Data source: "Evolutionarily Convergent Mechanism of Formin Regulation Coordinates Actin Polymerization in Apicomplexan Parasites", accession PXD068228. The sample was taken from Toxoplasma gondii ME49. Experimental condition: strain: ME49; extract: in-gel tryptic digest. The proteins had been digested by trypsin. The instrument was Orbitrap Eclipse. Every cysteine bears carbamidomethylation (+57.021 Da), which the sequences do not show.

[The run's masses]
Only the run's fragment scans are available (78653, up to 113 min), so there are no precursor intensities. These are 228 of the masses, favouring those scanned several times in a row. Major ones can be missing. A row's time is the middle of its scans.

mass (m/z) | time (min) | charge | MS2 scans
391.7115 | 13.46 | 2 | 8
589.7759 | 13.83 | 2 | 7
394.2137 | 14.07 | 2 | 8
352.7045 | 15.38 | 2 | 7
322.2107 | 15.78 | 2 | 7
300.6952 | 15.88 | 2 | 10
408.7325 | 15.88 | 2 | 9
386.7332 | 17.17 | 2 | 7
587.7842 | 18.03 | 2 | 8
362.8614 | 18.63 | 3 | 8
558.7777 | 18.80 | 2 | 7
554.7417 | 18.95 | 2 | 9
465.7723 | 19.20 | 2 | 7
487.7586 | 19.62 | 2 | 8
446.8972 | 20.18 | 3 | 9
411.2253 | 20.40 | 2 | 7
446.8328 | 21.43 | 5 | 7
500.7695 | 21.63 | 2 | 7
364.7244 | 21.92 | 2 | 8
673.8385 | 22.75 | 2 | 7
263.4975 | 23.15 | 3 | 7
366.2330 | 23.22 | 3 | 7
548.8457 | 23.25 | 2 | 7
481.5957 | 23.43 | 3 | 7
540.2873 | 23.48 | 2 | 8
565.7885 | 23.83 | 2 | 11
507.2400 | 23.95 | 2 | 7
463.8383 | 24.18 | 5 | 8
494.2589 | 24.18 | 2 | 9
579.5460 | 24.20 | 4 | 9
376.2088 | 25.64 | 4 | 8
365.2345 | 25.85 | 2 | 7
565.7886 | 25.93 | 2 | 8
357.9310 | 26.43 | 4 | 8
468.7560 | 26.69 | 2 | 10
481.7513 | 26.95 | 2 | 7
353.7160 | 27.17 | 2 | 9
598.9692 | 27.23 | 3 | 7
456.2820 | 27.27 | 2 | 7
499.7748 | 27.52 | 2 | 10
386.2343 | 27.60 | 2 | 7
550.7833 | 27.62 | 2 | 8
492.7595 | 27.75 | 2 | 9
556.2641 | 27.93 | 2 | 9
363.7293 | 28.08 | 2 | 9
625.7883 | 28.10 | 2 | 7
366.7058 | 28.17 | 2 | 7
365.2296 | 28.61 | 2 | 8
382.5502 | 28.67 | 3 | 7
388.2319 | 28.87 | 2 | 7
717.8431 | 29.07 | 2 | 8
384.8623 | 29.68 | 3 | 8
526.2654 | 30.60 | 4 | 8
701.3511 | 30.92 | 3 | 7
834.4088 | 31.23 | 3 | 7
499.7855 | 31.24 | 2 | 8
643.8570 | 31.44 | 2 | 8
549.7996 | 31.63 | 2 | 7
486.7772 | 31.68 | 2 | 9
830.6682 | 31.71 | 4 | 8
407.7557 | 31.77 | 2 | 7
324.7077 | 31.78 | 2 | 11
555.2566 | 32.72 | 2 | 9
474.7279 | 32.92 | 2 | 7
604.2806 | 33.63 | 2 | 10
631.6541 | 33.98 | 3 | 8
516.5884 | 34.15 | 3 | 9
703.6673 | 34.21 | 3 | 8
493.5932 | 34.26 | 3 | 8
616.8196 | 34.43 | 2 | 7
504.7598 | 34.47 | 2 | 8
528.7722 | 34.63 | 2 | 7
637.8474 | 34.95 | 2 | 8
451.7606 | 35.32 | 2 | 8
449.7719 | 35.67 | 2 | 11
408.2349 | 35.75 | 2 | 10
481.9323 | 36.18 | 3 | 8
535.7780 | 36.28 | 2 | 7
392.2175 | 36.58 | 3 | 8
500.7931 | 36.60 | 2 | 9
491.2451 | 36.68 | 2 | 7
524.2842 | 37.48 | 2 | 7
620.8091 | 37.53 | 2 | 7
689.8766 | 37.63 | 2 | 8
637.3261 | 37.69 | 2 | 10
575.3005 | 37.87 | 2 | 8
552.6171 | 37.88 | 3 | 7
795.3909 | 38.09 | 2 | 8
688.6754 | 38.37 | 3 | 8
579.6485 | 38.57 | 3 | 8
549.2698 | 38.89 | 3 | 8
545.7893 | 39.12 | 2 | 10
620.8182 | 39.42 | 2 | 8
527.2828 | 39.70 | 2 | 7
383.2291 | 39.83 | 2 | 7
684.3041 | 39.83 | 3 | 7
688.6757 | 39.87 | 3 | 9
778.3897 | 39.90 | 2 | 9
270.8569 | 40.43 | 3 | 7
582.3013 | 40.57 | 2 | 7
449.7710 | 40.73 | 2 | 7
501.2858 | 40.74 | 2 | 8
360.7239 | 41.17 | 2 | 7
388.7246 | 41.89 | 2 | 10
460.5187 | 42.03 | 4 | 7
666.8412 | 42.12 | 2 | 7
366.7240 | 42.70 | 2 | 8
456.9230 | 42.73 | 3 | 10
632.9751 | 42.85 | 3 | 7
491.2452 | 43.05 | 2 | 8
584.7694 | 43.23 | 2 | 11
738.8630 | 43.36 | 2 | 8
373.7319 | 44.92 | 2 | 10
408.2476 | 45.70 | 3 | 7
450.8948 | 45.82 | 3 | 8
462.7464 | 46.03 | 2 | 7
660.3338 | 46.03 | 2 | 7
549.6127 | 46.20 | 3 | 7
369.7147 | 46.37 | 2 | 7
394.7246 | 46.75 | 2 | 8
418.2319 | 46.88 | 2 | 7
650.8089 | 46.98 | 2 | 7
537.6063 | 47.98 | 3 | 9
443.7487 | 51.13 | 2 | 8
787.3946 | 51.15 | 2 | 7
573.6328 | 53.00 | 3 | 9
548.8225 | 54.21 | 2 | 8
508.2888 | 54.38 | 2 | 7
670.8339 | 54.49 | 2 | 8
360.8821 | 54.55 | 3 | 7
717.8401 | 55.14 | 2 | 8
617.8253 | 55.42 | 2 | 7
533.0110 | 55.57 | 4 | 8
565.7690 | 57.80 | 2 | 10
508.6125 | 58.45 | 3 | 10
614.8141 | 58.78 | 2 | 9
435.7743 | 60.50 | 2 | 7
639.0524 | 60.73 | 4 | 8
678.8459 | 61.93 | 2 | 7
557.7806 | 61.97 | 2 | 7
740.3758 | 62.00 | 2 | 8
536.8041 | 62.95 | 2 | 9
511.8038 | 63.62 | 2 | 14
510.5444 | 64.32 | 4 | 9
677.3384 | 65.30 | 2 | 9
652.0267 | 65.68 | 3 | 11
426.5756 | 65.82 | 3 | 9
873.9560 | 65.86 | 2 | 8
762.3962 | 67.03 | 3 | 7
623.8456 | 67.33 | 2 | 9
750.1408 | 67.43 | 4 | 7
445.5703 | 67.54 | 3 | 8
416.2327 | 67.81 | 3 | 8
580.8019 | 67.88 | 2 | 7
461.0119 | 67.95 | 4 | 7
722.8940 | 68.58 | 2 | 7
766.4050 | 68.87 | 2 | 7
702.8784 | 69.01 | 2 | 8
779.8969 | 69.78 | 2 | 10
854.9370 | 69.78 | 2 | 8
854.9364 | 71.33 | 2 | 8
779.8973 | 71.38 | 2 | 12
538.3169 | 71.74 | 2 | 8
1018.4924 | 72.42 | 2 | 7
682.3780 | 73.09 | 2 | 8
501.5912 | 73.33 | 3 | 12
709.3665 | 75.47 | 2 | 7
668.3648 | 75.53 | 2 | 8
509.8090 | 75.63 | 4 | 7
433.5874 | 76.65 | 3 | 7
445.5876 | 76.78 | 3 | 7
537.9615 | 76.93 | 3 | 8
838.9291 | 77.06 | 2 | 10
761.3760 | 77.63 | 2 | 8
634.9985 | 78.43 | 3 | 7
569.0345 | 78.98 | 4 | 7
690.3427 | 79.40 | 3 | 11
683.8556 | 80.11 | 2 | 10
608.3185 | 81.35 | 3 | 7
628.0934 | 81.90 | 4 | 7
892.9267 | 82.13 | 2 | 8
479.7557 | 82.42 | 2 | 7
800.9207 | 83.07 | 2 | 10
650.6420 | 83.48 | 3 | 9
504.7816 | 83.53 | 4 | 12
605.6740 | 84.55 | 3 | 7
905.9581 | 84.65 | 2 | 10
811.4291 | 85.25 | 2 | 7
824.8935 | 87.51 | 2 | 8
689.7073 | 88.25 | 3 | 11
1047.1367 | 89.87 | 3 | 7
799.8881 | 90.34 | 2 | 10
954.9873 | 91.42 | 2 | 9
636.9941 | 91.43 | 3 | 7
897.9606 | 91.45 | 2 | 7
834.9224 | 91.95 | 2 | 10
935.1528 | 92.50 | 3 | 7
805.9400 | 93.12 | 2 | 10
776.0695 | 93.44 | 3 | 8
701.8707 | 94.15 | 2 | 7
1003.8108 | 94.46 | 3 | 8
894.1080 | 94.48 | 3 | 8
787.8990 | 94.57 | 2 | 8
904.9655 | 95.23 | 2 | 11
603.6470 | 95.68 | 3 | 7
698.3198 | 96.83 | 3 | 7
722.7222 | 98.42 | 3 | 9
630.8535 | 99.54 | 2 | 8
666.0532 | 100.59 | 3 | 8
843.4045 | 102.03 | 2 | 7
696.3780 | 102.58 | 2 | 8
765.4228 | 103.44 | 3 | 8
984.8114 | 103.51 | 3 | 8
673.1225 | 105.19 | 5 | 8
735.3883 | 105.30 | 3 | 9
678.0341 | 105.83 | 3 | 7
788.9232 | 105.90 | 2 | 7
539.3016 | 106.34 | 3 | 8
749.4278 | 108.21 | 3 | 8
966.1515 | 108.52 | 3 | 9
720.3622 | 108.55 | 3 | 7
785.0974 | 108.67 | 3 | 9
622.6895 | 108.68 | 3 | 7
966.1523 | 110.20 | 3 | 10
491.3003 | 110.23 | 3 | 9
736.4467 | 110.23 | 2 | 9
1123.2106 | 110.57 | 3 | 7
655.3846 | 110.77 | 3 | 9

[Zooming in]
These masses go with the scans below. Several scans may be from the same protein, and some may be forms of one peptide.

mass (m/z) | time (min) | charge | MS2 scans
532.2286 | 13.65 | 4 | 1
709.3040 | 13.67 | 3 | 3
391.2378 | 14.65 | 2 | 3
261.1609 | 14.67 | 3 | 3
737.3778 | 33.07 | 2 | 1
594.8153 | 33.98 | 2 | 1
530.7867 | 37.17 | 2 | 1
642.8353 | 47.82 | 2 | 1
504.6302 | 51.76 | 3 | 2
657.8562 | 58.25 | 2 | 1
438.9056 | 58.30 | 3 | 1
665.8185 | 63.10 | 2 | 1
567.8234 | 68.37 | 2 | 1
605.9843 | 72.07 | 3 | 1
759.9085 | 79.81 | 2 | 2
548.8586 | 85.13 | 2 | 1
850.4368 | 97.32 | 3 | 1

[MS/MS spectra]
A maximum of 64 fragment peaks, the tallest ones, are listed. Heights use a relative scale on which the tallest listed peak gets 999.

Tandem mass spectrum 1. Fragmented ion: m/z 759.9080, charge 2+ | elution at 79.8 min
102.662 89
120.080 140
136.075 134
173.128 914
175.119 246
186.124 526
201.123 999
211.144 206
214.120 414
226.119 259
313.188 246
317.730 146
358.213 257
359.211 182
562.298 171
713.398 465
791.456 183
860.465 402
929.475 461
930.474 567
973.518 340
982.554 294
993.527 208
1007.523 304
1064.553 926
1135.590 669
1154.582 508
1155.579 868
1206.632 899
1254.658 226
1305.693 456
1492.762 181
Peak assignments:
  175.119 y1
  359.211 y3
  713.398 y7
  860.465 y8
  1007.523 y9
  1064.553 y10
  1135.590 y11
  1206.632 y12
  1305.693 y13
  214.120 b2
  313.188 b3
  186.124 a2
  120.080 imm F
Best hit: NVVAAGFFPVSAPSR, probability 99%
From: Uncharacterized protein (TGRH88_079600, A0A7J6K529)

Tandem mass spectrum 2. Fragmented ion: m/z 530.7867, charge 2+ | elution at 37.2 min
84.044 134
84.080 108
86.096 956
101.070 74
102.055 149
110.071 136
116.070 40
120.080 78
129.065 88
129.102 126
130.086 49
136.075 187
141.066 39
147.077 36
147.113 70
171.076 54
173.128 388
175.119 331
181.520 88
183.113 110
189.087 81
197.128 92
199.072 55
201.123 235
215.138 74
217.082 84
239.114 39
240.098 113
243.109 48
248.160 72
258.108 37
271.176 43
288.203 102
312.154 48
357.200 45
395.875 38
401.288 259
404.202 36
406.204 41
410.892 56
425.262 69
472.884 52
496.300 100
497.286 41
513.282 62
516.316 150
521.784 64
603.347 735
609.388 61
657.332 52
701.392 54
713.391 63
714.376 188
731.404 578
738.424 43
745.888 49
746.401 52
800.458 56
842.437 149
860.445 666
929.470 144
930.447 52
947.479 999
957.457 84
Peak assignments:
  175.119 y1
  288.203 y2
  401.288 y3
  516.316 y4
  603.347 y5
  731.404 y6
  860.445 y7
  947.479 y8
  201.123 b2
  271.176 y2-NH3
  713.391 y6-H2O
  714.376 y6-NH3
  357.200 y6-H2O^2
  842.437 y7-H2O
  929.470 y8-H2O
  930.447 y8-NH3
  183.113 b2-H2O
  312.154 b3-H2O
  173.128 a2
  521.784 prec-H2O^2
  189.087 SE-CO internal
  199.072 SE-H2O internal
  217.082 SE internal
  240.098 EQ-H2O internal
  258.108 EQ internal
  84.044 imm E-H2O
  86.096 imm L/I
  101.070 imm Q
  102.055 imm E
Best hit: LSEQSDLLR, probability 99%
From: Uncharacterized protein (TGRH88_079600, A0A7J6K529)

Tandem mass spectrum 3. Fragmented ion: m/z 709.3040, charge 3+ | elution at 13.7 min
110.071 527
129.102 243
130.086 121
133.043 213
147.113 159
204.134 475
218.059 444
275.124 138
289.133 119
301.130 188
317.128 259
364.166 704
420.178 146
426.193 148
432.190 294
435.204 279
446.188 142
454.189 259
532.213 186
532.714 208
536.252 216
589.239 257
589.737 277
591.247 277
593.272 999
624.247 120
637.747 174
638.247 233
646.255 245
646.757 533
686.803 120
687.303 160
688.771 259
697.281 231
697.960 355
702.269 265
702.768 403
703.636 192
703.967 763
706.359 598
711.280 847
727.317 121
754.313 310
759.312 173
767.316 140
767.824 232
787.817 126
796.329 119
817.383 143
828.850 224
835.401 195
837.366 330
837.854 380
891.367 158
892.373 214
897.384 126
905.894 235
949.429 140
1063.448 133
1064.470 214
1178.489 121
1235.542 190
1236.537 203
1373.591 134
Peak assignments:
  147.113 y1
  204.134 y2
  364.166 y3
  435.204 y4
  536.252 y5
  593.272 y6
  706.359 y7
  835.401 y8
  1235.542 y12
  686.803 y13^2
  218.059 b2
  317.128 b3
  454.189 b4
  591.247 b5
  754.313 b6
  891.367 b7
  446.188 b7^2
  532.213 b9^2
  589.239 b10^2
  646.255 b11^2
  767.316 b13^2
  129.102 y1-H2O
  130.086 y1-NH3
  817.383 y8-H2O
  637.747 b11-NH3^2
  702.269 b12-NH3^2
  133.043 a1
  289.133 a3
  426.193 a4
  703.636 prec-NH3^3
  1063.448 prec^2
  275.124 HH internal
  301.130 HY internal
  110.071 imm H
  532.714 b9^2+i
  589.737 b10^2+i
  638.247 b11-NH3^2+i
  687.303 y13^2+i
  702.768 b12-NH3^2+i
  767.824 b13^2+i
  1236.537 y12+i
Best hit: CGVHHYHGDNNELGTACGK, probability 99%
From: Ribosomal protein RPL30 (RPL30, A0A125YGX9)

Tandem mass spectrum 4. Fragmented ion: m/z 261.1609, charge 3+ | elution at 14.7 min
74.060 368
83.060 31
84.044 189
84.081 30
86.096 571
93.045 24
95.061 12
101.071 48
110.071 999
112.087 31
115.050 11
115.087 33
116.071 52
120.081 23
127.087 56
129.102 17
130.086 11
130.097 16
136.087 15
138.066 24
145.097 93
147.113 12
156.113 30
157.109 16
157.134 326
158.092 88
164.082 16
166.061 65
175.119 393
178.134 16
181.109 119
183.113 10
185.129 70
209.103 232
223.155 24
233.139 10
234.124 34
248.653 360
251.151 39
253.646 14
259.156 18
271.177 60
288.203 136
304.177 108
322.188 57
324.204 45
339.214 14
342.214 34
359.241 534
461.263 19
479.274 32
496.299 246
Peak assignments:
  175.119 y1
  288.203 y2
  359.241 y3
  496.299 y4
  248.653 y4^2
  157.109 y1-H2O
  158.092 y1-NH3
  271.177 y2-NH3
  342.214 y3-NH3
  479.274 y4-NH3
  74.060 a1
  145.097 a2
  157.134 AI-CO internal
  181.109 HA-CO internal
  185.129 AI internal
  209.103 HA internal
  223.155 IH-CO internal
  251.151 IH internal
  322.188 AIH internal
  86.096 imm L/I
  110.071 imm H
  112.087 imm R-NH3
Best hit: TAIHALR, probability 95%
From: Ribosomal protein RPL30 (RPL30, A0A125YGX9)

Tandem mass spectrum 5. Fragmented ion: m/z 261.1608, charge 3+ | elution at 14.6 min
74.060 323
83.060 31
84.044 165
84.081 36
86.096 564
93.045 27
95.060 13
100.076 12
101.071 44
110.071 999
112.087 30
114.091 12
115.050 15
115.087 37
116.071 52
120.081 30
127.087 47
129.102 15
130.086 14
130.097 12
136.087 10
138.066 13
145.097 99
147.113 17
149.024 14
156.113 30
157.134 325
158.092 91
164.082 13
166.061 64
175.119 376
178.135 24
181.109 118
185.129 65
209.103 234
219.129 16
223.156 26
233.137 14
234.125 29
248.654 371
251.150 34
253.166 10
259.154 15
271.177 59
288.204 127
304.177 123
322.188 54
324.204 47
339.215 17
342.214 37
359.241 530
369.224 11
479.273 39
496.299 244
Same precursor as scan 4 and at about the same time. The peaks in common include that scan's y1, y2, y3, y4 and y4^2.
Peak assignments:
  175.119 y1
  288.204 y2
  359.241 y3
  496.299 y4
  248.654 y4^2
  158.092 y1-NH3
  271.177 y2-NH3
  342.214 y3-NH3
  479.273 y4-NH3
  74.060 a1
  145.097 a2
  157.134 AI-CO internal
  181.109 HA-CO internal
  185.129 AI internal
  209.103 HA internal
  223.156 IH-CO internal
  251.150 IH internal
  322.188 AIH internal
  86.096 imm L/I
  110.071 imm H
  112.087 imm R-NH3
Best hit: TAIHALR, probability 95%
From: Ribosomal protein RPL30 (RPL30, A0A125YGX9)

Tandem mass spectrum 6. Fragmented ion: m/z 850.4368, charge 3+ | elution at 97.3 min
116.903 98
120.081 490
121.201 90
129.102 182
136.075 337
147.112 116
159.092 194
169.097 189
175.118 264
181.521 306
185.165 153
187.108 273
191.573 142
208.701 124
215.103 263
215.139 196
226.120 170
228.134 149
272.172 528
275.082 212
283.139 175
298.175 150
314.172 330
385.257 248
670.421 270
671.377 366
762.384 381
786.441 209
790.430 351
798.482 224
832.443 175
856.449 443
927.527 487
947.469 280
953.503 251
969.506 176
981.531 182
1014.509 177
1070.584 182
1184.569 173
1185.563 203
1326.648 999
Peak assignments:
  175.118 y1
  272.172 y2
  385.257 y3
  670.421 y6
  798.482 y7
  927.527 y8
  228.134 b2
  120.081 imm F
Best hit: QVFGSQGAFTSLDGGGIEQATLLPR, probability 90%
From: Uncharacterized protein (TGRH88_079600, A0A7J6K529)

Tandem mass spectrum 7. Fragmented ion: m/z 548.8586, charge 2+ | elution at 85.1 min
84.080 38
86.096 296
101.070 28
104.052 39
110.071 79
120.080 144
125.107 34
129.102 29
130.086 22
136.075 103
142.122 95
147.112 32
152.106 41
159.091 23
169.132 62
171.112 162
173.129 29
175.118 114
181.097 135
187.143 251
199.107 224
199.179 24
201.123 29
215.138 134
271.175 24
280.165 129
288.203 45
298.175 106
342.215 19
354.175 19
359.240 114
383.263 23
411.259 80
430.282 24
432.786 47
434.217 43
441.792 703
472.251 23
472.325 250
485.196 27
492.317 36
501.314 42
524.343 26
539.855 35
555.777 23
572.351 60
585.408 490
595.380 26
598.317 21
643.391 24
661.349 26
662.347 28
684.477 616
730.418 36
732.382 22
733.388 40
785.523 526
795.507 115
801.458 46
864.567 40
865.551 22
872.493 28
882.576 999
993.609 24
Peak assignments:
  175.118 y1
  288.203 y2
  359.240 y3
  472.325 y4
  585.408 y5
  684.477 y6
  785.523 y7
  882.576 y8
  441.792 y8^2
  492.317 y9^2
  215.138 b2
  271.175 y2-NH3
  342.215 y3-NH3
  864.567 y8-H2O
  865.551 y8-NH3
  432.786 y8-H2O^2
  187.143 a2
  539.855 prec-H2O^2
  171.112 TP-CO internal
  173.129 TV-CO internal
  181.097 TP-H2O internal
  199.107 TP internal
  201.123 TV internal
  280.165 PTV-H2O internal
  298.175 PTV internal
  411.259 PTVL internal
  524.343 PTVLL internal
  595.380 PTVLLA internal
  86.096 imm L/I
Best hit: LTPTVLLALR, probability 99%
From: Uncharacterized protein (TGRH88_079600, A0A7J6K529)

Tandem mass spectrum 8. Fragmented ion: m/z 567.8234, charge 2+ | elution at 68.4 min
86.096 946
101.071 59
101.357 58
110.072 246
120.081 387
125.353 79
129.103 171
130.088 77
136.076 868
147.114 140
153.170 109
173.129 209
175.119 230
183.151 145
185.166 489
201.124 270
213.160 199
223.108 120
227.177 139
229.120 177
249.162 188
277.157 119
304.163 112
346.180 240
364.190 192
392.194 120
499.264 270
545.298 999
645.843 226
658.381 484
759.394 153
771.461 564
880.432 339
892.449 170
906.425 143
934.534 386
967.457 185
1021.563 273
Peak assignments:
  147.114 y1
  545.298 y5
  658.381 y6
  771.461 y7
  934.534 y8
  1021.563 y9
  201.124 b2
  364.190 b3
  129.103 y1-H2O
  130.088 y1-NH3
  346.180 b3-H2O
  173.129 a2
  227.177 LL internal
  249.162 YL-CO internal
  277.157 YL internal
  86.096 imm L/I
  136.076 imm Y
Best hit: LSYLLPDSVK, probability 99%
From: Uncharacterized protein (TGRH88_079600, A0A7J6K529)

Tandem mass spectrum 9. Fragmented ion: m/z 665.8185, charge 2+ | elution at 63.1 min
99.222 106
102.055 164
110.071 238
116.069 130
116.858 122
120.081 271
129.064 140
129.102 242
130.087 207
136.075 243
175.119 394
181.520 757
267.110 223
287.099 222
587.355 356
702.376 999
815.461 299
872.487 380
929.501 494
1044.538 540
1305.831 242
Peak assignments:
  175.119 y1
  587.355 y5
  702.376 y6
  815.461 y7
  872.487 y8
  929.501 y9
  1044.538 y10
  287.099 b4
Best hit: GGGDDGGIDLDLAR, probability 99%
From: Uncharacterized protein (TGRH88_079600, A0A7J6K529)

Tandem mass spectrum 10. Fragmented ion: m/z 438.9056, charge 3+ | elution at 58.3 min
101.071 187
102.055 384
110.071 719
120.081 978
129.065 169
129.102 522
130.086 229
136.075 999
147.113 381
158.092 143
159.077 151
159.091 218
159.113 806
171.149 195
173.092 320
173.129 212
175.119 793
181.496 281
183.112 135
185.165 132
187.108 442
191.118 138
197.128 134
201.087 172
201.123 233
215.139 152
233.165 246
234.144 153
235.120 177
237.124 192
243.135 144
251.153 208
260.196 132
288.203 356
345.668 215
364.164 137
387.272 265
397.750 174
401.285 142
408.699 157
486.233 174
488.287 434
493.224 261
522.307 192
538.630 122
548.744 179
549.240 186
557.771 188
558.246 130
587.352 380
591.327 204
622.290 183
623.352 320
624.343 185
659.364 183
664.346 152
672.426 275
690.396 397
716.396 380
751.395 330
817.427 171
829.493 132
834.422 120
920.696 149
Peak assignments:
  175.119 y1
  288.203 y2
  488.287 y4
  587.352 y5
  716.396 y6
  159.077 b2
  486.233 b6
  158.092 y1-NH3
  101.071 imm Q
  102.055 imm E
Best hit: ASAGQALEVAELR, probability 99%
From: Uncharacterized protein (TGRH88_079600, A0A7J6K529)

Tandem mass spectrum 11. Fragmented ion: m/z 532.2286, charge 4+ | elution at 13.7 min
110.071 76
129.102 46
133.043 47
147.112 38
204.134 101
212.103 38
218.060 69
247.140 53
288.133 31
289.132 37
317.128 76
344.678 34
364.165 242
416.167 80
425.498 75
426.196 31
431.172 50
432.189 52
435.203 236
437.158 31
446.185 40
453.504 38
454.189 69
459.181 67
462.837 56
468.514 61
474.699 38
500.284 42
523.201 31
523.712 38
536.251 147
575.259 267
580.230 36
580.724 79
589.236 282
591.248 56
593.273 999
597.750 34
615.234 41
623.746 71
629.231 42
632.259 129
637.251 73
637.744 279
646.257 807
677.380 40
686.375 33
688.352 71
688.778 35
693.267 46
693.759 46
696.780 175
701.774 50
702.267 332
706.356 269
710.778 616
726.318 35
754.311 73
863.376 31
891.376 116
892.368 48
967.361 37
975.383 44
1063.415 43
Same neutral mass as scan 3, in a different charge state and at about the same time. Recurring here: that scan's b11^2, y1, y2, y3, y4, y5, y6 and y7.
Peak assignments:
  147.112 y1
  204.134 y2
  364.165 y3
  435.203 y4
  536.251 y5
  593.273 y6
  706.356 y7
  218.060 b2
  317.128 b3
  454.189 b4
  591.248 b5
  754.311 b6
  891.376 b7
  446.185 b7^2
  474.699 b8^2
  1063.415 b9
  589.236 b10^2
  646.257 b11^2
  431.172 b11^3
  710.778 b12^2
  129.102 y1-H2O
  575.259 y6-H2O
  288.133 y6-H2O^2
  688.352 y7-H2O
  344.678 y7-H2O^2
  580.230 b10-H2O^2
  580.724 b10-NH3^2
  637.251 b11-H2O^2
  637.744 b11-NH3^2
  701.774 b12-H2O^2
  702.267 b12-NH3^2
  133.043 a1
  289.132 a3
  426.196 a4
  726.318 a6
  863.376 a7
  110.071 imm H
Best hit: CGVHHYHGDNNELGTACGK, probability 99%
From: Ribosomal protein RPL30 (RPL30, A0A125YGX9)

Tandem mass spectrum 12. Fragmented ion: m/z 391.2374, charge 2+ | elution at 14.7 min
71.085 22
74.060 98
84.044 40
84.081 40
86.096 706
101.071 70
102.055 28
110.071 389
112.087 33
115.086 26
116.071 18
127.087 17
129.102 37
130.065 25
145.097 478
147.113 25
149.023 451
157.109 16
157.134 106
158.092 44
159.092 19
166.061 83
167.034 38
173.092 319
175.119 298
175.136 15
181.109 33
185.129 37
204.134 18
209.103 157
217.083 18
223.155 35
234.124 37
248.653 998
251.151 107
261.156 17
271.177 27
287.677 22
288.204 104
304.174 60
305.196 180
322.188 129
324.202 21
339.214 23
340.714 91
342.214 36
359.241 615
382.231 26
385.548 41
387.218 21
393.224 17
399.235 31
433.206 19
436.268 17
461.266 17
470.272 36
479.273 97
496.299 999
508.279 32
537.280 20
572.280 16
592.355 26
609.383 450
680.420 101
Same neutral mass as scan 5, in a different charge state and at about the same time. Recurring here: that scan's y1, y2, y3, y4 and y4^2.
Peak assignments:
  175.119 y1
  288.204 y2
  359.241 y3
  496.299 y4
  248.653 y4^2
  609.383 y5
  305.196 y5^2
  680.420 y6
  340.714 y6^2
  173.092 b2
  157.109 y1-H2O
  158.092 y1-NH3
  271.177 y2-NH3
  342.214 y3-NH3
  479.273 y4-NH3
  592.355 y5-NH3
  74.060 a1
  145.097 a2
  382.231 prec-H2O^2
  157.134 AI-CO internal
  181.109 HA-CO internal
  185.129 AI internal
  209.103 HA internal
  223.155 IH-CO internal
  251.151 IH internal
  322.188 AIH internal
  393.224 AIHA internal
  86.096 imm L/I
  110.071 imm H
  112.087 imm R-NH3
Best hit: TAIHALR, probability 99%
From: Ribosomal protein RPL30 (RPL30, A0A125YGX9)

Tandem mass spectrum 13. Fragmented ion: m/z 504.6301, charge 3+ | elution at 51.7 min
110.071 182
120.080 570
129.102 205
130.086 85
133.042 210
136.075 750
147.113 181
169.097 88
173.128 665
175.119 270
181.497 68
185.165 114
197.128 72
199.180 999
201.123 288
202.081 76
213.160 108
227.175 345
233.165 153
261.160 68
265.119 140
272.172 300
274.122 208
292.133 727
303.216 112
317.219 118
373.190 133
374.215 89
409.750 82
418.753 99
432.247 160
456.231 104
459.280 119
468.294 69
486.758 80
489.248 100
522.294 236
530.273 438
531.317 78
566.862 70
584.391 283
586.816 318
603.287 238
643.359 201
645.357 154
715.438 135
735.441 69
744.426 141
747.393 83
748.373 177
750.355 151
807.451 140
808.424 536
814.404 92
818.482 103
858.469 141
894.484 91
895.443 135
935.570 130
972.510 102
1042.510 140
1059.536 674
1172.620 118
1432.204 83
Peak assignments:
  147.113 y1
  303.216 y2
  584.391 y5
  744.426 y6
  858.469 y7
  972.510 y8
  486.758 y8^2
  1059.536 y9
  530.273 y9^2
  1172.620 y10
  586.816 y10^2
  643.359 y11^2
  227.175 b2
  129.102 y1-H2O
  130.086 y1-NH3
  1042.510 y9-NH3
  199.180 a2
  133.042 imm C(cam)
Best hit: LIIISNNCPALRK, probability 99%
From: Ribosomal protein RPL30 (RPL30, A0A125YGX9)

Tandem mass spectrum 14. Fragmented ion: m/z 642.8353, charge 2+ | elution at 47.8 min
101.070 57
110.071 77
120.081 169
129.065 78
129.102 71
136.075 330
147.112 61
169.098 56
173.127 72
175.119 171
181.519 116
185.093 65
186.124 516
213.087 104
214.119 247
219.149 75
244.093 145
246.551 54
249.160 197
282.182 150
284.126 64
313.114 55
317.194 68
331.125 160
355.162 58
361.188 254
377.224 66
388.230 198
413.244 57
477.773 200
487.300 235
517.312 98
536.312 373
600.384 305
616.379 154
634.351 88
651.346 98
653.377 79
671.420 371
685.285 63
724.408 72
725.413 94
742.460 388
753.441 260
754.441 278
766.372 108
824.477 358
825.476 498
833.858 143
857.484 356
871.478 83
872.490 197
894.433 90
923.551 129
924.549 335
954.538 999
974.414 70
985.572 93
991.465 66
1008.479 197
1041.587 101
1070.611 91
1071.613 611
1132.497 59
Peak assignments:
  175.119 y1
  317.194 y3
  388.230 y4
  487.300 y5
  600.384 y6
  671.420 y7
  742.460 y8
  857.484 y9
  954.538 y10
  477.773 y10^2
  129.065 b2
  244.093 b3
  331.125 b4
  685.285 b8
  313.114 b4-H2O
  101.070 a2
  284.126 PDA internal
  355.162 PDAA internal
Best hit: AGDSPDAALVAAAR, probability 90%
From: Uncharacterized protein (TGRH88_079600, A0A7J6K529)
Another precursor seems to contribute: NVFVAHVTQLR, charge 2, m/z 642.37; its peaks: b2 214.119, b3 361.188, y4 517.312, y5 616.379, y6 753.441, y7 824.477, y9 1070.611

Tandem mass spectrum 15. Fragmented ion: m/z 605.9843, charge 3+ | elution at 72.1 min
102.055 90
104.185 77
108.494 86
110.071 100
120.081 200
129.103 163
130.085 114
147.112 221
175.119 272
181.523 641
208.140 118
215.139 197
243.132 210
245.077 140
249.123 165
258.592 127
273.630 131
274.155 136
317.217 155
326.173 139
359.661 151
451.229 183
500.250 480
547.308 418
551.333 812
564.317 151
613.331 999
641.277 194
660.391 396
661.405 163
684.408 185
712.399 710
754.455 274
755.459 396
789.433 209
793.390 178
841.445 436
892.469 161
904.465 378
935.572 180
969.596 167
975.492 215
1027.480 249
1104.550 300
Peak assignments:
  147.112 y1
  317.217 y3
  547.308 y5
  274.155 y5^2
  660.391 y6
  789.433 y7
  904.465 y8
  975.492 y9
  1104.550 y10
  500.250 b4
  613.331 b5
  712.399 b6
  841.445 b7
  129.103 y1-H2O
  130.085 y1-NH3
  684.408 a6
  215.139 LT internal
  243.132 EL internal
  245.077 DE internal
  102.055 imm E
Best hit: LRDDLVEADELTEAVK, probability 99%
From: Uncharacterized protein (TGRH88_079600, A0A7J6K529)

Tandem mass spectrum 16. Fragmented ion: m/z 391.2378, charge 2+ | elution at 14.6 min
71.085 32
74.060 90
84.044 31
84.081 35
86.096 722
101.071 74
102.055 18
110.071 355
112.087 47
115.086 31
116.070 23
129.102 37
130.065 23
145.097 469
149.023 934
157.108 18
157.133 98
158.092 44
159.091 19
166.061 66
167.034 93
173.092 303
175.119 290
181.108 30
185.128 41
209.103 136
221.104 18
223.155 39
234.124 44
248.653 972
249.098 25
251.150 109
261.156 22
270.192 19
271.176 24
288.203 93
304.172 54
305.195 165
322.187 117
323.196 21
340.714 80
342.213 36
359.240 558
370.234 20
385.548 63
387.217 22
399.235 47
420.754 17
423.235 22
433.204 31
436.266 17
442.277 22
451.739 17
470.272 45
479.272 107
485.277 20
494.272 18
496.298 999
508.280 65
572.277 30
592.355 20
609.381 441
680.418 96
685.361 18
Same neutral mass as scan 4, in a different charge state and at about the same time. The peaks in common include that scan's y1, y2, y3, y4 and y4^2.
Peak assignments:
  175.119 y1
  288.203 y2
  359.240 y3
  496.298 y4
  248.653 y4^2
  609.381 y5
  305.195 y5^2
  680.418 y6
  340.714 y6^2
  173.092 b2
  423.235 b4
  494.272 b5
  157.108 y1-H2O
  158.092 y1-NH3
  270.192 y2-H2O
  271.176 y2-NH3
  342.213 y3-NH3
  479.272 y4-NH3
  592.355 y5-NH3
  74.060 a1
  145.097 a2
  157.133 AI-CO internal
  181.108 HA-CO internal
  185.128 AI internal
  209.103 HA internal
  223.155 IH-CO internal
  251.150 IH internal
  322.187 AIH internal
  86.096 imm L/I
  110.071 imm H
  112.087 imm R-NH3
Best hit: TAIHALR, probability 99%
From: Ribosomal protein RPL30 (RPL30, A0A125YGX9)

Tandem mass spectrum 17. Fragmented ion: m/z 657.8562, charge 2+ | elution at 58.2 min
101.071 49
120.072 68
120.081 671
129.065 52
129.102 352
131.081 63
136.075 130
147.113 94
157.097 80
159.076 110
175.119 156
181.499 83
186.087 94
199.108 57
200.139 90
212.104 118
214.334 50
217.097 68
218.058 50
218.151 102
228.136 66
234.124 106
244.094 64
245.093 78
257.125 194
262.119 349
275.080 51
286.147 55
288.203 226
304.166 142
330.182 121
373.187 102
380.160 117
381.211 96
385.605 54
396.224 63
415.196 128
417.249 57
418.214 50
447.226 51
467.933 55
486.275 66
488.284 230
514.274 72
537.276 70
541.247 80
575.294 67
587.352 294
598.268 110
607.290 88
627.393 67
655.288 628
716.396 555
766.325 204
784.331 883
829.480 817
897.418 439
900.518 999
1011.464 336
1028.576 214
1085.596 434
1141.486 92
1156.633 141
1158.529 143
Same neutral mass as scan 10, at another charge and at about the same time. Shared peaks include scan 10's b2, y1, y2, y4, y5 and y6.
Peak assignments:
  175.119 y1
  288.203 y2
  417.249 y3
  488.284 y4
  587.352 y5
  716.396 y6
  829.480 y7
  900.518 y8
  1028.576 y9
  1085.596 y10
  1156.633 y11
  159.076 b2
  415.196 b5
  212.104 b3-H2O
  131.081 a2
  257.125 AGQ internal
  101.071 imm Q
Best hit: ASAGQALEVAELR, probability 99%
From: Uncharacterized protein (TGRH88_079600, A0A7J6K529)

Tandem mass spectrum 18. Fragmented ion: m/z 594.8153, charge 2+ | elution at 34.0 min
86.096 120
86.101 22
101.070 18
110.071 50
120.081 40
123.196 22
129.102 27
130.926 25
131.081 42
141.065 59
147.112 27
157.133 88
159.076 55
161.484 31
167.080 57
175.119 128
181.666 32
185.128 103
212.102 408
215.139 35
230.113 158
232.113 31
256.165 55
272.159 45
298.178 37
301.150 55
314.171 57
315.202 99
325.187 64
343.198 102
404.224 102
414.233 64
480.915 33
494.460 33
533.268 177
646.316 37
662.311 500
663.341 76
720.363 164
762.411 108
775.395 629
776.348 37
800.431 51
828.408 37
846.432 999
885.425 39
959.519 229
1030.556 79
Peak assignments:
  175.119 y1
  404.224 y3
  533.268 y4
  662.311 y5
  775.395 y6
  846.432 y7
  959.519 y8
  1030.556 y9
  159.076 b2
  230.113 b3
  343.198 b4
  414.233 b5
  141.065 b2-H2O
  212.102 b3-H2O
  325.187 b4-H2O
  131.081 a2
  315.202 a4
  157.133 AL-CO internal
  185.128 AL internal
  256.165 ALA internal
  272.159 SAL internal
  314.171 ALE internal
  86.096 imm L/I
  101.070 imm Q
Best hit: ASALALEETQR, probability 99%
From: Uncharacterized protein (TGRH88_079600, A0A7J6K529)

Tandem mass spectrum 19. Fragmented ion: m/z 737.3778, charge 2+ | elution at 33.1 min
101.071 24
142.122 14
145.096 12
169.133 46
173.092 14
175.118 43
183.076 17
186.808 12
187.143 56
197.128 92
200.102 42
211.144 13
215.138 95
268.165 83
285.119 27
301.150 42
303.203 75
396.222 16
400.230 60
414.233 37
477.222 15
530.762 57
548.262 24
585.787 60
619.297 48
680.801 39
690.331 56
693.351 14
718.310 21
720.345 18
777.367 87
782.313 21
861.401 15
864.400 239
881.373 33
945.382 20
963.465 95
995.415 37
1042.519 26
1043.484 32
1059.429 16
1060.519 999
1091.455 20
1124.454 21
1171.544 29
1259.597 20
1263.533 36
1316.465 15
Peak assignments:
  175.118 y1
  477.222 y4
  548.262 y5
  619.297 y6
  690.331 y7
  777.367 y8
  864.400 y9
  963.465 y10
  1060.519 y11
  530.762 y11^2
  1259.597 y13
  215.138 b2
  414.233 b4
  1042.519 y11-H2O
  1043.484 y11-NH3
  1171.544 y12-NH3
  585.787 y12-H2O^2
  197.128 b2-H2O
  268.165 b3-H2O
  396.222 b4-H2O
  187.143 a2
  145.096 TA-CO internal
  173.092 TA internal
  200.102 AQ internal
  301.150 TAQ internal
  101.071 imm Q
Best hit: LTAQPVSSAAAACAR, probability 99%
From: Uncharacterized protein (TGRH88_079600, A0A7J6K529)

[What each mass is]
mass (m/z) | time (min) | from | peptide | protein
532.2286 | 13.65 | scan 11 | CGVHHYHGDNNELGTACGK | RPL30
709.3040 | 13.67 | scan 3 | CGVHHYHGDNNELGTACGK | RPL30
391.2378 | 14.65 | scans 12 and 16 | TAIHALR | RPL30
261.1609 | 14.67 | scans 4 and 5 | TAIHALR | RPL30
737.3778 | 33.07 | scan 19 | LTAQPVSSAAAACAR | Uncharacterized protein (A0A7J6K529)
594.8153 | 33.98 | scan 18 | ASALALEETQR | Uncharacterized protein (A0A7J6K529)
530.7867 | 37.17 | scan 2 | LSEQSDLLR | Uncharacterized protein (A0A7J6K529)
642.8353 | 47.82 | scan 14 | AGDSPDAALVAAAR | Uncharacterized protein (A0A7J6K529)
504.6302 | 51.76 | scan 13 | LIIISNNCPALRK | RPL30
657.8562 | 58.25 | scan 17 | ASAGQALEVAELR | Uncharacterized protein (A0A7J6K529)
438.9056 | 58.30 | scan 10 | ASAGQALEVAELR | Uncharacterized protein (A0A7J6K529)
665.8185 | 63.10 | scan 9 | GGGDDGGIDLDLAR | Uncharacterized protein (A0A7J6K529)
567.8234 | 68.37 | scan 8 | LSYLLPDSVK | Uncharacterized protein (A0A7J6K529)
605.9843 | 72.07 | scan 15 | LRDDLVEADELTEAVK | Uncharacterized protein (A0A7J6K529)
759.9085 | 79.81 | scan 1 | NVVAAGFFPVSAPSR | Uncharacterized protein (A0A7J6K529)
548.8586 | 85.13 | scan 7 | LTPTVLLALR | Uncharacterized protein (A0A7J6K529)
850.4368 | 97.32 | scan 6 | QVFGSQGAFTSLDGGGIEQATLLPR | Uncharacterized protein (A0A7J6K529)

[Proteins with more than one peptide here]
- Scans 1, 2, 6, 7, 8, 9, 10, 14, 15, 17, 18 and 19: 11 peptides of Uncharacterized protein (TGRH88_079600, A0A7J6K529). These scans cover residues 10-23, 773-783, 827-835, 851-866, 1072-1081, 1202-1215, 1252-1264, 1268-1292, 1316-1325, 1413-1427 and 1552-1566 of its 1610 residues.
- Scans 3, 4, 5, 11, 12, 13 and 16: 3 peptides of Ribosomal protein RPL30 (RPL30, A0A125YGX9). These scans cover residues 32-38, 44-56 and 68-86 of its 108 residues.